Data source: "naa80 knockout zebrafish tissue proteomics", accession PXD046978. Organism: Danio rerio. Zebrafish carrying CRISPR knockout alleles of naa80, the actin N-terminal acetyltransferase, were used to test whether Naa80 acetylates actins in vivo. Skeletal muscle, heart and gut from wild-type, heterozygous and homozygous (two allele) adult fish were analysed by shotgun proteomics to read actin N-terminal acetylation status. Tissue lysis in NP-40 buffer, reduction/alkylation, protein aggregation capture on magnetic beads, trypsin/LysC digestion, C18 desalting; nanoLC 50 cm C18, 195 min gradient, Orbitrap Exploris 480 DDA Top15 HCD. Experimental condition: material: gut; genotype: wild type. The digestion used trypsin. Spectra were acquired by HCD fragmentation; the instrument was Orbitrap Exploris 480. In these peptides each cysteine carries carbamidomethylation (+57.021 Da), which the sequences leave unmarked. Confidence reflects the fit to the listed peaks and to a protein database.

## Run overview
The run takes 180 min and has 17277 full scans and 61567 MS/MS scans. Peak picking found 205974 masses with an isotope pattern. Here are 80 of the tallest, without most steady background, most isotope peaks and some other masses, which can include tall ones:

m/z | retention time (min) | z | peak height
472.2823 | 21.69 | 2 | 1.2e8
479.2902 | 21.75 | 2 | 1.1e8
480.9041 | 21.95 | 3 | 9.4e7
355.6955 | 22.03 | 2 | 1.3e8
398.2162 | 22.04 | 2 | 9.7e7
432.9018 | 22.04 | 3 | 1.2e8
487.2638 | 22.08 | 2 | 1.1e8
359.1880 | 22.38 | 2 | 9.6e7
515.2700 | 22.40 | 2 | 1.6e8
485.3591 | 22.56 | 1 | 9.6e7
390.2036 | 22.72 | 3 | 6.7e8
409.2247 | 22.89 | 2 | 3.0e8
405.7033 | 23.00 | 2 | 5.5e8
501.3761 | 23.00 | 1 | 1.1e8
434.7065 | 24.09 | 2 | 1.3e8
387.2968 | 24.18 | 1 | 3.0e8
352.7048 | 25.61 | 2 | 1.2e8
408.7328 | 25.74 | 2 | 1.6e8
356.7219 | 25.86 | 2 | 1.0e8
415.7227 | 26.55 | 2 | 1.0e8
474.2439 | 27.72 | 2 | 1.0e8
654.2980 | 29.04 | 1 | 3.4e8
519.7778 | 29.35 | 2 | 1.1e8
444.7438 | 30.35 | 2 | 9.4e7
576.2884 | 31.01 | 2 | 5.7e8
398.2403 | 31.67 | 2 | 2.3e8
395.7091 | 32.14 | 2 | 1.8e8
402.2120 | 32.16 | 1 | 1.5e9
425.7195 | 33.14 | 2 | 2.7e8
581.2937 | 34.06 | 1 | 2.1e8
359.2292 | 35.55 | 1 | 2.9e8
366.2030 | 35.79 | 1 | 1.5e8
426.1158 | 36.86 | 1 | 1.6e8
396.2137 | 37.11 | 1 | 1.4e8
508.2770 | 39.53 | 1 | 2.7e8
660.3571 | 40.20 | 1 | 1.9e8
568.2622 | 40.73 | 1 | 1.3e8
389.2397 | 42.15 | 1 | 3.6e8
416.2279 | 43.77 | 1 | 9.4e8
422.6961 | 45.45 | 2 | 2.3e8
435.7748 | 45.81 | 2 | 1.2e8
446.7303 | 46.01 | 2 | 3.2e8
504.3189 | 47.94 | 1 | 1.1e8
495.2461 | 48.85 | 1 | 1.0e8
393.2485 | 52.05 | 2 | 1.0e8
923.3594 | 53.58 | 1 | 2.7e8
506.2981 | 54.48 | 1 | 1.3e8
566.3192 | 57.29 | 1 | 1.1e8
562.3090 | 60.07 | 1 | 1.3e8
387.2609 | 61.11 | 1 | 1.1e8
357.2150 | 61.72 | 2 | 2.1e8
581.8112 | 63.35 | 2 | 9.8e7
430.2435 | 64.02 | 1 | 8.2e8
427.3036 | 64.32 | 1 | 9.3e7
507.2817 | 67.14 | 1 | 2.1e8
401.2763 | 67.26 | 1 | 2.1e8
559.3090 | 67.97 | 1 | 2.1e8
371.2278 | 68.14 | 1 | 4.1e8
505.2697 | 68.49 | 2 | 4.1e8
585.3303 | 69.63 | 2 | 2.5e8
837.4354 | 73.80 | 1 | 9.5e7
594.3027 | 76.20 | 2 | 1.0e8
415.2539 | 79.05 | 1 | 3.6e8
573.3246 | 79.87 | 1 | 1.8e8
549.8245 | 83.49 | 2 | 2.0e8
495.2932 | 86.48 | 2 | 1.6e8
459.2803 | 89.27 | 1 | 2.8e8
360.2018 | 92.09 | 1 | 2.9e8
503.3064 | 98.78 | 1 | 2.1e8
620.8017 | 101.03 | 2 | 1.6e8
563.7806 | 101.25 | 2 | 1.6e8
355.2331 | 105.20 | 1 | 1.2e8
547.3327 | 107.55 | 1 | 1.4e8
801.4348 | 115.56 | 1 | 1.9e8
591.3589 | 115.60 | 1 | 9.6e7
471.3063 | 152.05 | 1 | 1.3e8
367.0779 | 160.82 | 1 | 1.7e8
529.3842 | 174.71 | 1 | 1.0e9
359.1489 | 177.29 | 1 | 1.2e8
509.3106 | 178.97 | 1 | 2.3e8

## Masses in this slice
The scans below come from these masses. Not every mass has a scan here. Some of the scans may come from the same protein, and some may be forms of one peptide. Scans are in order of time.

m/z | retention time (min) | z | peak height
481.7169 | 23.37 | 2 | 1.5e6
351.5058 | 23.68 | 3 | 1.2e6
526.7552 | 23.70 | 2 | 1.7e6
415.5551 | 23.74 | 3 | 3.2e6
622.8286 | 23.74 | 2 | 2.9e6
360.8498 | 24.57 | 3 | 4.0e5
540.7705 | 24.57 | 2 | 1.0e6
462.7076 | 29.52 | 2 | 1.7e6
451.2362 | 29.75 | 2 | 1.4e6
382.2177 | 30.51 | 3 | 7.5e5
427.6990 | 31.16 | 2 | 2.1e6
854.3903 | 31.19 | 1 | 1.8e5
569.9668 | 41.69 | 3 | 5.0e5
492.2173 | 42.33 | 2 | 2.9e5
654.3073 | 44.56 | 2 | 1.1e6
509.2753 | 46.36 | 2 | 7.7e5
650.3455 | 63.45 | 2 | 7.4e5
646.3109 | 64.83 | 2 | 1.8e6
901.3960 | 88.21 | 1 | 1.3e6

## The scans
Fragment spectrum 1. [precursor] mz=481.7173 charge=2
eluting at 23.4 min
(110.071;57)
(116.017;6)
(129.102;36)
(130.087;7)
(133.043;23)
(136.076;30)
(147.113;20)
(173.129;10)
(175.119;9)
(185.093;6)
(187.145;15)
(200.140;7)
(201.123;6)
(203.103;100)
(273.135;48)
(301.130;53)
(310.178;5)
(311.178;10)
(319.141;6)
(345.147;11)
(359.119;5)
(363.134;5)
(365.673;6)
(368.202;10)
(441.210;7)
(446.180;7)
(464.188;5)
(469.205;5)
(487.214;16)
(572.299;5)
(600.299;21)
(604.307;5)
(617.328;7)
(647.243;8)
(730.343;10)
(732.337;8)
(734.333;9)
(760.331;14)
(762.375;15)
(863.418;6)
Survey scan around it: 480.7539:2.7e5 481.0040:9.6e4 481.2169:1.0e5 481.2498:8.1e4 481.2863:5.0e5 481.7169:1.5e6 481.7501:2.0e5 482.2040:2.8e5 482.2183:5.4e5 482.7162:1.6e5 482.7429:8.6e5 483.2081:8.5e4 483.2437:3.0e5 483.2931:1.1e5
Fragment assignments:
* 203.103 = y2 +PS
* 363.134 = y3 +C
* 487.214 = b4
* 600.299 = b5 +I
* 760.331 = b6 +C
* 185.093 = y2-18
* 469.205 = b4-18
* 732.337 = a6
* 359.119 = int. NED
* 133.043 = imm C(cam)
Potential peptides:
  KNEDICPS	0.60
Source protein: Eukaryotic translation initiation factor 5A-2 isoform X1 (eif5a2, A0AC58GMW1), if the peptide is right

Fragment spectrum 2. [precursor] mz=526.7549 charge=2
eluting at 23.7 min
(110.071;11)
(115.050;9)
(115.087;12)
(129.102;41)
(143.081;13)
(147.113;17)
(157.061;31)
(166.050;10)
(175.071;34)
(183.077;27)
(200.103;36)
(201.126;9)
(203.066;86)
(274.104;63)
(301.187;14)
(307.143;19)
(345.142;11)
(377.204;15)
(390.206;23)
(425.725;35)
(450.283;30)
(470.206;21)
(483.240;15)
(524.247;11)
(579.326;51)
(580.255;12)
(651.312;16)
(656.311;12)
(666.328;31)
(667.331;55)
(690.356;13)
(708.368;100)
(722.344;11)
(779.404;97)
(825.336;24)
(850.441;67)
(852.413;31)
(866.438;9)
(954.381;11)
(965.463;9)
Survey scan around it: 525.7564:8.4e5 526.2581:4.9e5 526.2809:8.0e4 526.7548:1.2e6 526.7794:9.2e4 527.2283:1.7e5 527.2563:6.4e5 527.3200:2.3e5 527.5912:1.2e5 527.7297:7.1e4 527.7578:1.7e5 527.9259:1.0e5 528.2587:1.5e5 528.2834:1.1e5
Fragment assignments:
* 147.113 = y1 +K
* 450.283 = y3 +FR
* 579.326 = y4 +E
* 708.368 = y5 +E
* 779.404 = y6 +A
* 390.206 = y6^2
* 850.441 = y7 +A
* 425.725 = y7^2
* 965.463 = y8 +D
* 483.240 = y8^2
* 203.066 = b2 +SD
* 274.104 = b3 +A
* 345.142 = b4 +A
* 129.102 = y1-18
* 690.356 = y5-18
* 175.071 = a2
* 115.087 = int. AA-28
* 143.081 = int. AA
Potential peptides:
  SDAAEEFRK	0.99
Source protein: Peroxiredoxin-1 isoform X1 (prdx1, A0AC58GT66)

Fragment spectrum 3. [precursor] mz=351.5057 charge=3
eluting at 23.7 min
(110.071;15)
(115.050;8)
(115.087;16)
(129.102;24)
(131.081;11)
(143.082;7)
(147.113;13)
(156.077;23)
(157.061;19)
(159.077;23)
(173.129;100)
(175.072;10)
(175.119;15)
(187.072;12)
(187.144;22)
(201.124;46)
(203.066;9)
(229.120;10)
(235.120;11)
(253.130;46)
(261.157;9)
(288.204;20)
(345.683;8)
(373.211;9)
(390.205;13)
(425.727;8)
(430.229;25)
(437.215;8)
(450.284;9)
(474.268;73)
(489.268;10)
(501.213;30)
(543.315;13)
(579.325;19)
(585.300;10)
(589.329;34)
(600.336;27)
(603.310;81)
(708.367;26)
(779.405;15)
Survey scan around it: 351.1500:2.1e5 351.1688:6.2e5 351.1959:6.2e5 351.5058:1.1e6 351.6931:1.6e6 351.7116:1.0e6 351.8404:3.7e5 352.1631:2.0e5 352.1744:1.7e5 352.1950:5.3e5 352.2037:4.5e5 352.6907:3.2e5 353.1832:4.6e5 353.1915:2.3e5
Same neutral mass as scan 2, in a different charge state and at about the same time. Recurring here: that scan's b2, y1, y3, y4, y5, y6, y6^2 and y7^2.
Fragment assignments:
* 147.113 = y1 +K
* 450.284 = y3 +FR
* 579.325 = y4 +E
* 708.367 = y5 +E
* 779.405 = y6 +A
* 390.205 = y6^2
* 425.727 = y7^2 +A
* 203.066 = b2 +SD
* 129.102 = y1-18
* 345.683 = y5-18^2
* 175.072 = a2
Potential peptides:
  SDAAEEFRK	0.90
Source protein: Peroxiredoxin-1 isoform X1 (prdx1, A0AC58GT66)

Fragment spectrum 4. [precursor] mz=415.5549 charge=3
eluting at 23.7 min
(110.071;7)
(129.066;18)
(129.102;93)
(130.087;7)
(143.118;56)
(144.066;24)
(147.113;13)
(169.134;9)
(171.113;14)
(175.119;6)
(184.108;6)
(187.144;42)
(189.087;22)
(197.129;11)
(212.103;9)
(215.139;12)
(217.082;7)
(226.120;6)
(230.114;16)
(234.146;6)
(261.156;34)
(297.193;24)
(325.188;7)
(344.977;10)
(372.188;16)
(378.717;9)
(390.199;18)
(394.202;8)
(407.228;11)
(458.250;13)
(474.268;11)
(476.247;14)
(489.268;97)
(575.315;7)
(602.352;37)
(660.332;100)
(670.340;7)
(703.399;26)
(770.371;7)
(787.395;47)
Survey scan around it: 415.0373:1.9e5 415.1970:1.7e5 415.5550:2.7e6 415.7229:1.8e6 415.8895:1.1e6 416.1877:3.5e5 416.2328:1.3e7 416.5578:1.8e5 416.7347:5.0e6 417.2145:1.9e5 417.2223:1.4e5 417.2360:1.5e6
Fragment assignments:
* 147.113 = y1 +K
* 234.146 = y2 +S
* 476.247 = y4 +NQ
* 575.315 = y5 +V
* 787.395 = y7 +PD
* 394.202 = y7^2
* 458.250 = y8^2 +K
* 217.082 = b2 +DT
* 670.340 = b6
* 129.102 = y1-18
* 130.087 = y1-17
* 230.114 = y4-17^2
* 770.371 = y7-17
* 189.087 = a2
Potential peptides:
  DTIKPDVNQSK	0.99
Source protein: Peroxiredoxin-1 isoform X1 (prdx1, A0AC58GT66)

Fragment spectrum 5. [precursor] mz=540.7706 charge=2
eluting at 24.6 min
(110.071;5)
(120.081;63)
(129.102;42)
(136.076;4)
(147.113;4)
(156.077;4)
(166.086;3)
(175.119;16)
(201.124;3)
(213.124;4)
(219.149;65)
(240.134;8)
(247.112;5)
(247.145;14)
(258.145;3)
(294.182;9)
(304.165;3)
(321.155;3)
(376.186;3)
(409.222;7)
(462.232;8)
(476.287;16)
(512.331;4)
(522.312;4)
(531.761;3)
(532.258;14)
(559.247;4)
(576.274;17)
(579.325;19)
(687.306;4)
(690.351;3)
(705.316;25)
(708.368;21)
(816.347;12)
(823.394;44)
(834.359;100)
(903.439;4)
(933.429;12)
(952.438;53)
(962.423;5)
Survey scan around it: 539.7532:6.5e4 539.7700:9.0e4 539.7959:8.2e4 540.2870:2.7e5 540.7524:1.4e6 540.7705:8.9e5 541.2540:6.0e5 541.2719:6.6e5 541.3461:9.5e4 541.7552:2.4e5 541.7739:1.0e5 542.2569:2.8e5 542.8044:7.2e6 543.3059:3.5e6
Fragment assignments:
* 175.119 = y1 +R
* 409.222 = y3 +AY
* 579.325 = y5 +GI
* 708.368 = y6 +E
* 823.394 = y7 +D
* 952.438 = y8 +E
* 258.145 = b2 +KE
* 321.155 = y2-17
* 690.351 = y6-18
* 240.134 = b2-18
* 531.761 = p-18^2
* 532.258 = p-17^2
* 136.076 = imm Y
Potential peptides:
  KEDEGIAYR	0.99
Source protein: Peroxiredoxin-1 isoform X1 (prdx1, A0AC58GT66)

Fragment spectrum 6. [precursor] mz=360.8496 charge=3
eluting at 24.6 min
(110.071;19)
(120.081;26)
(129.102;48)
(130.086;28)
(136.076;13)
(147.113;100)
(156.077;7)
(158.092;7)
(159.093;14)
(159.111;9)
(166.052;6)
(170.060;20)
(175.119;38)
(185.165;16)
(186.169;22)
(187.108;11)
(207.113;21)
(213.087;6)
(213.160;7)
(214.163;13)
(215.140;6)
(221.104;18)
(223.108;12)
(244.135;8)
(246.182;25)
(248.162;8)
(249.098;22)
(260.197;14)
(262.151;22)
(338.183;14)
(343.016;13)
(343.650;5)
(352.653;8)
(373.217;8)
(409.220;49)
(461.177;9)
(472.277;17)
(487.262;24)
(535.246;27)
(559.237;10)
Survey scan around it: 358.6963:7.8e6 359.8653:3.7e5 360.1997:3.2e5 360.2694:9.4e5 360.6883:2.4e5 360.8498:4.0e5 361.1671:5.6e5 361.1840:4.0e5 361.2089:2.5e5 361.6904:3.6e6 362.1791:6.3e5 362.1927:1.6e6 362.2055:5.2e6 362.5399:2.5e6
Fragment assignments:
* 175.119 = y1 +R
* 338.183 = y2 +Y
* 409.220 = y3 +A
* 559.237 = b5
* 158.092 = y1-17
* 136.076 = imm Y
Potential peptides:
  KEDEGIAYR	0.99
Source protein: Peroxiredoxin-1 isoform X1 (prdx1, A0AC58GT66)

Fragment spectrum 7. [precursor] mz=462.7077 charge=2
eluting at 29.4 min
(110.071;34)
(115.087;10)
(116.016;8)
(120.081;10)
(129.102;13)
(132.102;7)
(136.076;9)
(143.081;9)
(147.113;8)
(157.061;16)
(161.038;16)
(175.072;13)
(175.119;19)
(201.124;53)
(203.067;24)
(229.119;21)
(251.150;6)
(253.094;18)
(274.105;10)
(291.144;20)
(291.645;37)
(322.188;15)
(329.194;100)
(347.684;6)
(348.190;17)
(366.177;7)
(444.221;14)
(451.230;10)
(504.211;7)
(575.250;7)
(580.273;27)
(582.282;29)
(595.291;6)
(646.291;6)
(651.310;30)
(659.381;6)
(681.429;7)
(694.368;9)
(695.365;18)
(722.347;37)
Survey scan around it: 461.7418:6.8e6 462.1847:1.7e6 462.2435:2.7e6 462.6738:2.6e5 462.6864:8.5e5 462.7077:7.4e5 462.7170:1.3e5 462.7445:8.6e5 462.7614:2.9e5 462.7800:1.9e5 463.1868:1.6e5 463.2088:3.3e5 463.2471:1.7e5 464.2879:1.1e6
Compared with scan 2, this peptide measures about 128.09 Da lighter. Recurring here: scan 2's b2 and b3. Shifted by that mass: that scan's y3 to 322.188 (y2 here), y4 to 451.230 (y3 here), y5 to 580.273 (y4 here), y6 to 651.310 (y5 here), y7 to 722.347 (y6 here).
Fragment assignments:
* 175.119 = y1 +R
* 322.188 = y2 +F
* 451.230 = y3 +E
* 580.273 = y4 +E
* 651.310 = y5 +A
* 722.347 = y6 +A
* 203.067 = b2 +SD
* 274.105 = b3 +A
* 175.072 = a2
* 120.081 = imm F
Potential peptides:
  SDAAEEFR	0.99
Source protein: Peroxiredoxin-1 isoform X1 (prdx1, A0AC58GT66)

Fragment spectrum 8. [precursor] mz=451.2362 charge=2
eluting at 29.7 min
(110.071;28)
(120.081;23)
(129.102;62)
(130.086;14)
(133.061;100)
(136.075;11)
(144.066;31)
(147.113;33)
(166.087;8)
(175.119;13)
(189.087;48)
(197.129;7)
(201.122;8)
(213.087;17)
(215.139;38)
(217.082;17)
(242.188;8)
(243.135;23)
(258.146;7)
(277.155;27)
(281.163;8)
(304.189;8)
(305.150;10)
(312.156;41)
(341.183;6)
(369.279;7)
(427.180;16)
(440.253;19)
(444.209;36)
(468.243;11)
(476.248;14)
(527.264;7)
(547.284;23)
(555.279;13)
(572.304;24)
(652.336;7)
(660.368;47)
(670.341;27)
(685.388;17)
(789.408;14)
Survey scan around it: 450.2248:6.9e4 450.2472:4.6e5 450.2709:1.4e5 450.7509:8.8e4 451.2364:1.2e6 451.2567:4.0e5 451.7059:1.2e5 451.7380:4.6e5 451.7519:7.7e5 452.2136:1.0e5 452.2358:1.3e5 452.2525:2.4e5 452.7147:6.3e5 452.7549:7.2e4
Against scan 4, the neutral mass is about 343.19 Da lighter. Recurring here: that scan's b2 and b6. Moved by the same mass: that scan's y4 to 133.061 (y1 here), y7 to 444.209 (y4 here).
Fragment assignments:
* 133.061 = y1 +N
* 444.209 = y4 +PDV
* 572.304 = y5 +K
* 685.388 = y6 +I
* 217.082 = b2 +DT
* 670.341 = b6
* 427.180 = y4-17
* 555.279 = y5-17
* 312.156 = b3-18
* 440.253 = b4-18
* 652.336 = b6-18
* 189.087 = a2
* 197.129 = int. TI-18
* 213.087 = int. PD
* 215.139 = int. TI
* 242.188 = int. IK
* 341.183 = int. KPD
Potential peptides:
  DTIKPDVN	0.99
Source protein: Peroxiredoxin-1 isoform X1 (prdx1, A0AC58GT66)

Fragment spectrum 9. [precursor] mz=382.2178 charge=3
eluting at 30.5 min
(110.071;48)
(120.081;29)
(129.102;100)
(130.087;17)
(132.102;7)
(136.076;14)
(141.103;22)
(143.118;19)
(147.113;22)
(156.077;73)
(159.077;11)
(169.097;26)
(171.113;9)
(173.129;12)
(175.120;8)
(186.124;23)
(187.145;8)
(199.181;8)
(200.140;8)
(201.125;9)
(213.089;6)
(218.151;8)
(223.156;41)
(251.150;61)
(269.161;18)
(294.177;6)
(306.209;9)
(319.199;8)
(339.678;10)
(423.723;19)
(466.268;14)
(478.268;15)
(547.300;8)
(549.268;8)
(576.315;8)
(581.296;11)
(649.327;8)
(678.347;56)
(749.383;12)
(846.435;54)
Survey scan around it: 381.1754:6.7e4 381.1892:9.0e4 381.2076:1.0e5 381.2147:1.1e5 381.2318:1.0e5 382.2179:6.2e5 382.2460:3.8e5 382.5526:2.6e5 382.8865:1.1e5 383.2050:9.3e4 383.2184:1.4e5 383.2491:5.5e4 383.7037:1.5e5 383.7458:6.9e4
Fragment assignments:
* 147.113 = y1 +K
* 218.151 = y2 +A
* 319.199 = y3 +T
* 466.268 = y4 +F
* 581.296 = y5 +D
* 678.347 = y6 +P
* 339.678 = y6^2
* 749.383 = y7 +A
* 846.435 = y8 +P
* 423.723 = y8^2
* 171.113 = b2 +IG
* 129.102 = y1-18
* 130.087 = y1-17
* 200.140 = y2-18
* 201.125 = y2-17
* 141.103 = b3-18^2
* 143.118 = a2
* 120.081 = imm F
Potential peptides:
  IGKPAPDFTAK	0.99
Source protein: Peroxiredoxin-1 isoform X1 (prdx1, A0AC58GT66)

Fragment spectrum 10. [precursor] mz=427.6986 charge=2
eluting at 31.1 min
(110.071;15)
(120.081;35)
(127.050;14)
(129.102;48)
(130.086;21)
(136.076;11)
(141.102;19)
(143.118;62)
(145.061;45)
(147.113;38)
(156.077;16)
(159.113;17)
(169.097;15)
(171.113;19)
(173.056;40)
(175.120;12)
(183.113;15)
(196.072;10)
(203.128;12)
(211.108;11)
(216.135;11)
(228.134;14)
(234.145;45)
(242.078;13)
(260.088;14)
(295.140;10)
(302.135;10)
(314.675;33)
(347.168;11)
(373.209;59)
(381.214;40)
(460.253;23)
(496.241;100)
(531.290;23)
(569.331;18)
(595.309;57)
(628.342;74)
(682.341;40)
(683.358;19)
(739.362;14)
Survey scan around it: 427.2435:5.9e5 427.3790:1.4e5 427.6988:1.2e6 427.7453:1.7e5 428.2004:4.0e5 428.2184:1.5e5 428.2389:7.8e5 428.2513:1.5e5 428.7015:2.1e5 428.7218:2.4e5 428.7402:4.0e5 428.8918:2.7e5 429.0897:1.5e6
Fragment assignments:
* 147.113 = y1 +K
* 234.145 = y2 +S
* 381.214 = y3 +F
* 496.241 = y4 +D
* 595.309 = y5 +V
* 682.341 = y6 +S
* 739.362 = y7 +G
* 173.056 = b2 +DG
* 260.088 = b3 +S
* 129.102 = y1-18
* 130.086 = y1-17
* 216.135 = y2-18
* 242.078 = b3-18
* 145.061 = a2
* 302.135 = int. SVD
* 120.081 = imm F
Potential peptides:
  DGSVDFSK	0.99
Source protein: Fgg protein (fgg, Q7ZVG7)

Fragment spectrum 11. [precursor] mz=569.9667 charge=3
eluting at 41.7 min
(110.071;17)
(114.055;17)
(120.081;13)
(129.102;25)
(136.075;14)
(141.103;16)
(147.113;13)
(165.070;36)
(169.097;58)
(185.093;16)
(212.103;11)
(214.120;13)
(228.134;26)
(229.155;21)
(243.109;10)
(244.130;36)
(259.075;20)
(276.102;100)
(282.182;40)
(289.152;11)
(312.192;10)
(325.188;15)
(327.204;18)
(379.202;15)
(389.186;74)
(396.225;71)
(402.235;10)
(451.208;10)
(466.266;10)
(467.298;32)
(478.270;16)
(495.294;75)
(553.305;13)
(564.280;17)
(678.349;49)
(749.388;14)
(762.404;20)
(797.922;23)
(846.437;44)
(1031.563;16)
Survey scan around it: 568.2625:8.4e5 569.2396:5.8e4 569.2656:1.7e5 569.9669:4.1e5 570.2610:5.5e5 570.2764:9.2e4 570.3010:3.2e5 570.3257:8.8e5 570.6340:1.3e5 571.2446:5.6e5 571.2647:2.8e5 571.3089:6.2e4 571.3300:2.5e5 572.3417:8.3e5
Compared with scan 9, this peptide measures about 563.25 Da heavier. Recurring here: scan 9's y1, y4, y6, y7 and y8.
Fragment assignments:
* 147.113 = y1 +K
* 466.266 = y4 +FTA
* 678.349 = y6 +PD
* 749.388 = y7 +A
* 846.437 = y8 +P
* 1031.563 = y10 +GK
* 762.404 = y15^2
* 797.922 = y16^2 +A
* 114.055 = b1 +[Acetyl]-A
* 185.093 = b2 +A
* 129.102 = y1-18
* 214.120 = a3
* 243.109 = int. AGN
* 110.071 = imm H
* 120.081 = imm F
Potential peptides:
  [Acetyl]-AAGNAHIGKPAPDFTAK	0.99
Source protein: Peroxiredoxin-1 isoform X1 (prdx1, A0AC58GT66)

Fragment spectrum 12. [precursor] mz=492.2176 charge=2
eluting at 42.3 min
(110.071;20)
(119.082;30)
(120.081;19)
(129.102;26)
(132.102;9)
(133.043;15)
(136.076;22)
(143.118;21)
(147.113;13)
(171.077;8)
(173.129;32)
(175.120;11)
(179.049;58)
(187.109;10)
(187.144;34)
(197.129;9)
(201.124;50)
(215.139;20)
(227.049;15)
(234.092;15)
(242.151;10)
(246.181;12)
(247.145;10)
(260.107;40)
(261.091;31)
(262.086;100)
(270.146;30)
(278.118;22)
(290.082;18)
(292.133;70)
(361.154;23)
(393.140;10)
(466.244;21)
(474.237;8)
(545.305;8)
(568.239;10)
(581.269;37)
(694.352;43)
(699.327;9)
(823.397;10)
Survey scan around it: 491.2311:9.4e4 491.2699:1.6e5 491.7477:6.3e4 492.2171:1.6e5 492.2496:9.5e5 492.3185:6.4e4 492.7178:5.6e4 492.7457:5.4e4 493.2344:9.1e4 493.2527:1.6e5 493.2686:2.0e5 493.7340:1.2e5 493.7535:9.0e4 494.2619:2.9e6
Fragment assignments:
* 175.120 = y1 +R
* 466.244 = y4 +SFG
* 581.269 = y5 +D
* 694.352 = y6 +I
* 823.397 = y7 +E
* 290.082 = b2 +CE
* 133.043 = a1
* 262.086 = a2
* 120.081 = imm F
Potential peptides:
  CEIDSFGR	0.99
Source protein: Fgg protein (fgg, Q7ZVG7)

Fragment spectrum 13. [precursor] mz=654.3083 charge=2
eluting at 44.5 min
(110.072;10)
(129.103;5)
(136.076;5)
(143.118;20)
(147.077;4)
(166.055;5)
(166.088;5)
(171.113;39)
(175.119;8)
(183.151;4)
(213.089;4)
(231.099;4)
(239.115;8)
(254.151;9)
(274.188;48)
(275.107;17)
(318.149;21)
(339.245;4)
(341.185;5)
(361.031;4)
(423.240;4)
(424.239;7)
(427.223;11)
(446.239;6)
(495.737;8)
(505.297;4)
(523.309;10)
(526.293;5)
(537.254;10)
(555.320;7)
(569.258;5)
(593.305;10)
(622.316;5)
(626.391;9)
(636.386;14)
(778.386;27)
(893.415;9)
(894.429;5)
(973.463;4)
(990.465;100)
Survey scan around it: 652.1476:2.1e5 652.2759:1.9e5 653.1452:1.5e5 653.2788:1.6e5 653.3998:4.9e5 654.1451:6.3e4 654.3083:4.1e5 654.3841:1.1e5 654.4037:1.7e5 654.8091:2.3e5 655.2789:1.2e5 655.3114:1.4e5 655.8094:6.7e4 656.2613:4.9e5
Fragment assignments:
* 175.119 = y1 +R
* 274.188 = y2 +V
* 446.239 = y4 +GD
* 593.305 = y5 +F
* 778.386 = y7 +GQ
* 893.415 = y8 +D
* 990.465 = y9 +P
* 495.737 = y9^2
* 569.258 = y10^2 +M[Oxidation]
* 171.113 = b2 +AV
* 318.149 = b3 +M[Oxidation]
* 537.254 = y10-64^2
* 254.151 = b3-64
* 143.118 = a2
* 213.089 = int. PD
Potential peptides:
  AVM[Oxidation]PDGQFGDVR	0.99
Source protein: Peroxiredoxin-1 isoform X1 (prdx1, A0AC58GT66)

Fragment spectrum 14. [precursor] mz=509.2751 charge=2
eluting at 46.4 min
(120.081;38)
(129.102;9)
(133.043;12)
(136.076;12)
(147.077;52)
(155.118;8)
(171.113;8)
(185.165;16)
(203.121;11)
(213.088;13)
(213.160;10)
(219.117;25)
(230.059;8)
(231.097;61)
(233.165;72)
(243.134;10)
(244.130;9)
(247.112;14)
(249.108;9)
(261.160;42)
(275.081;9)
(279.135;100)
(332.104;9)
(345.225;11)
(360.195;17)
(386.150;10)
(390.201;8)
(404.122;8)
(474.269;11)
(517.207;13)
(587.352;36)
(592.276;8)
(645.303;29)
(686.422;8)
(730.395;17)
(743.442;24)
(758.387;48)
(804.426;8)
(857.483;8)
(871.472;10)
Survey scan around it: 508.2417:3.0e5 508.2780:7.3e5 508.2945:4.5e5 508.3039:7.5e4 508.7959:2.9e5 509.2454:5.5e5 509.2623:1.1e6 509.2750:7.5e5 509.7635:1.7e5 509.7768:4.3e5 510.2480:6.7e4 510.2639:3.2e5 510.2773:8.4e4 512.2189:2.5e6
Fragment assignments:
* 147.077 = y2 +GA
* 645.303 = b5
* 758.387 = b6 +I
* 871.472 = b7 +I
* 730.395 = a6
* 133.043 = imm C(cam)
Potential peptides:
  KINCEIIGA	0.65
Source protein: Peroxiredoxin-1 isoform X1 (prdx1, A0AC58GT66), if the peptide is right

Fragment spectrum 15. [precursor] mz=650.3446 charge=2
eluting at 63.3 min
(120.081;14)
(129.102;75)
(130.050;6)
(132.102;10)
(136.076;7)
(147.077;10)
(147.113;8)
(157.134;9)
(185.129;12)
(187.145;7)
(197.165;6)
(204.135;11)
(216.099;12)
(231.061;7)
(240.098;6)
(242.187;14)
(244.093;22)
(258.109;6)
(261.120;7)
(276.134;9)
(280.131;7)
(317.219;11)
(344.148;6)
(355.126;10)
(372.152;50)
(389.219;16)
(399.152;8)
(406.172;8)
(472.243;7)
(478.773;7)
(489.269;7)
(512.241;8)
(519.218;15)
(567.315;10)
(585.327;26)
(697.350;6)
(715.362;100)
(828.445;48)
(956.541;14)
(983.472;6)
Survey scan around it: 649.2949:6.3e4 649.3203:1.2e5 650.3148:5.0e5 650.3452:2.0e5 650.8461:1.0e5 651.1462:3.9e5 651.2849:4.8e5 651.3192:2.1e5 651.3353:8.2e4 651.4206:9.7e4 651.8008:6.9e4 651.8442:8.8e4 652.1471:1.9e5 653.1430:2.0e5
Fragment assignments:
* 147.113 = y1 +K
* 204.135 = y2 +G
* 317.219 = y3 +L
* 489.269 = y5 +GD
* 715.362 = y7 +PE
* 828.445 = y8 +L
* 956.541 = y9 +K
* 478.773 = y9^2
* 231.061 = b2 +DD
* 344.148 = b3 +L
* 472.243 = b4 +K
* 585.327 = b5 +L
* 983.472 = b9
* 129.102 = y1-18
* 697.350 = y7-18
* 567.315 = b5-18
* 242.187 = int. LK
* 399.152 = int. PEGD
Potential peptides:
  DDLKLPEGDLGK	0.99
Source protein: Eukaryotic translation initiation factor 5A-2 isoform X1 (eif5a2, A0AC58GMW1)

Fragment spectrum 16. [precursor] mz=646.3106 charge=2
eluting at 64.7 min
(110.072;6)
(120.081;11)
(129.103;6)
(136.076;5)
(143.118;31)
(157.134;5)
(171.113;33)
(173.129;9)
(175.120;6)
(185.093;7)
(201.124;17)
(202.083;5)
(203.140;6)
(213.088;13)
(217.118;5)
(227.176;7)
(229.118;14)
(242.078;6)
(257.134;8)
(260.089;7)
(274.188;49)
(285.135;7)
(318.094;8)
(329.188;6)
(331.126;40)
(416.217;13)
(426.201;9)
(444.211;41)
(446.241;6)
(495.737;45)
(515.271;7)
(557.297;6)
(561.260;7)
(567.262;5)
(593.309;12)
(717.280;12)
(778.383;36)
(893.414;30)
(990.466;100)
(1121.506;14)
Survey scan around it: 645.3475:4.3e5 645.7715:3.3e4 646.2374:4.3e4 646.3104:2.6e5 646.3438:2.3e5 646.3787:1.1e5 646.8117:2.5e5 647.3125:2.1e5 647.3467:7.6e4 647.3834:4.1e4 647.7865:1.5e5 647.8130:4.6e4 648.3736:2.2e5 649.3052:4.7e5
Compared with scan 13, the neutral mass is about 16.00 Da lighter. Recurring here: scan 13's y1, y2, y4, y5, y7, y8, y9 and y9^2. Shifted by that mass, divided by the ion's charge: that scan's y10^2 to 561.260.
Fragment assignments:
* 175.120 = y1 +R
* 274.188 = y2 +V
* 446.241 = y4 +GD
* 593.309 = y5 +F
* 778.383 = y7 +GQ
* 893.414 = y8 +D
* 990.466 = y9 +P
* 495.737 = y9^2
* 1121.506 = y10 +M
* 561.260 = y10^2
* 171.113 = b2 +AV
* 143.118 = a2
* 185.093 = int. PD-28
* 213.088 = int. PD
* 120.081 = imm F
Potential peptides:
  AVMPDGQFGDVR	0.99
Source protein: Peroxiredoxin-1 isoform X1 (prdx1, A0AC58GT66)

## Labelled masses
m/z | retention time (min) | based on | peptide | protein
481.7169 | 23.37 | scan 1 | KNEDICPS (uncertain) | eif5a2, if the peptide is right
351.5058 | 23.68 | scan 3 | SDAAEEFRK | prdx1
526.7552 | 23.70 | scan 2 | SDAAEEFRK | prdx1
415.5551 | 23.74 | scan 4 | DTIKPDVNQSK | prdx1
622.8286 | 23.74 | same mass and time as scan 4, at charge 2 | DTIKPDVNQSK | prdx1
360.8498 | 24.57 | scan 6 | KEDEGIAYR | prdx1
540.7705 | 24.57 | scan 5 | KEDEGIAYR | prdx1
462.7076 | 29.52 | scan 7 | SDAAEEFR | prdx1
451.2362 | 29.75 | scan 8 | DTIKPDVN | prdx1
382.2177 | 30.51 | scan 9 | IGKPAPDFTAK | prdx1
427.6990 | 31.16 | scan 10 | DGSVDFSK | fgg
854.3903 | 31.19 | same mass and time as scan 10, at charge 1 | DGSVDFSK | fgg
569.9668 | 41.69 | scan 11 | [Acetyl]-AAGNAHIGKPAPDFTAK | prdx1
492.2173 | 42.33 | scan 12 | CEIDSFGR | fgg
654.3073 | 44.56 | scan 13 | AVM[Oxidation]PDGQFGDVR | prdx1
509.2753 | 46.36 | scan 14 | KINCEIIGA (uncertain) | prdx1, if the peptide is right
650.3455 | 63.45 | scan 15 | DDLKLPEGDLGK | eif5a2
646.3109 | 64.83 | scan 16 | AVMPDGQFGDVR | prdx1
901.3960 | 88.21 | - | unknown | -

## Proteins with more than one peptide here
- Scans 2, 3, 4, 5, 6, 7, 8, 9, 11, 13 and 16: 8 peptides of Peroxiredoxin-1 isoform X1 (prdx1, A0AC58GT66). These scans cover residues 2-30, 60-68, 120-128 and 182-192 of its 199 residues. Scan 14 may belong here too.
- Scans 10 and 12: 2 peptides of Fgg protein (fgg, Q7ZVG7). These scans cover residues 202-209 and 219-226 of its 431 residues.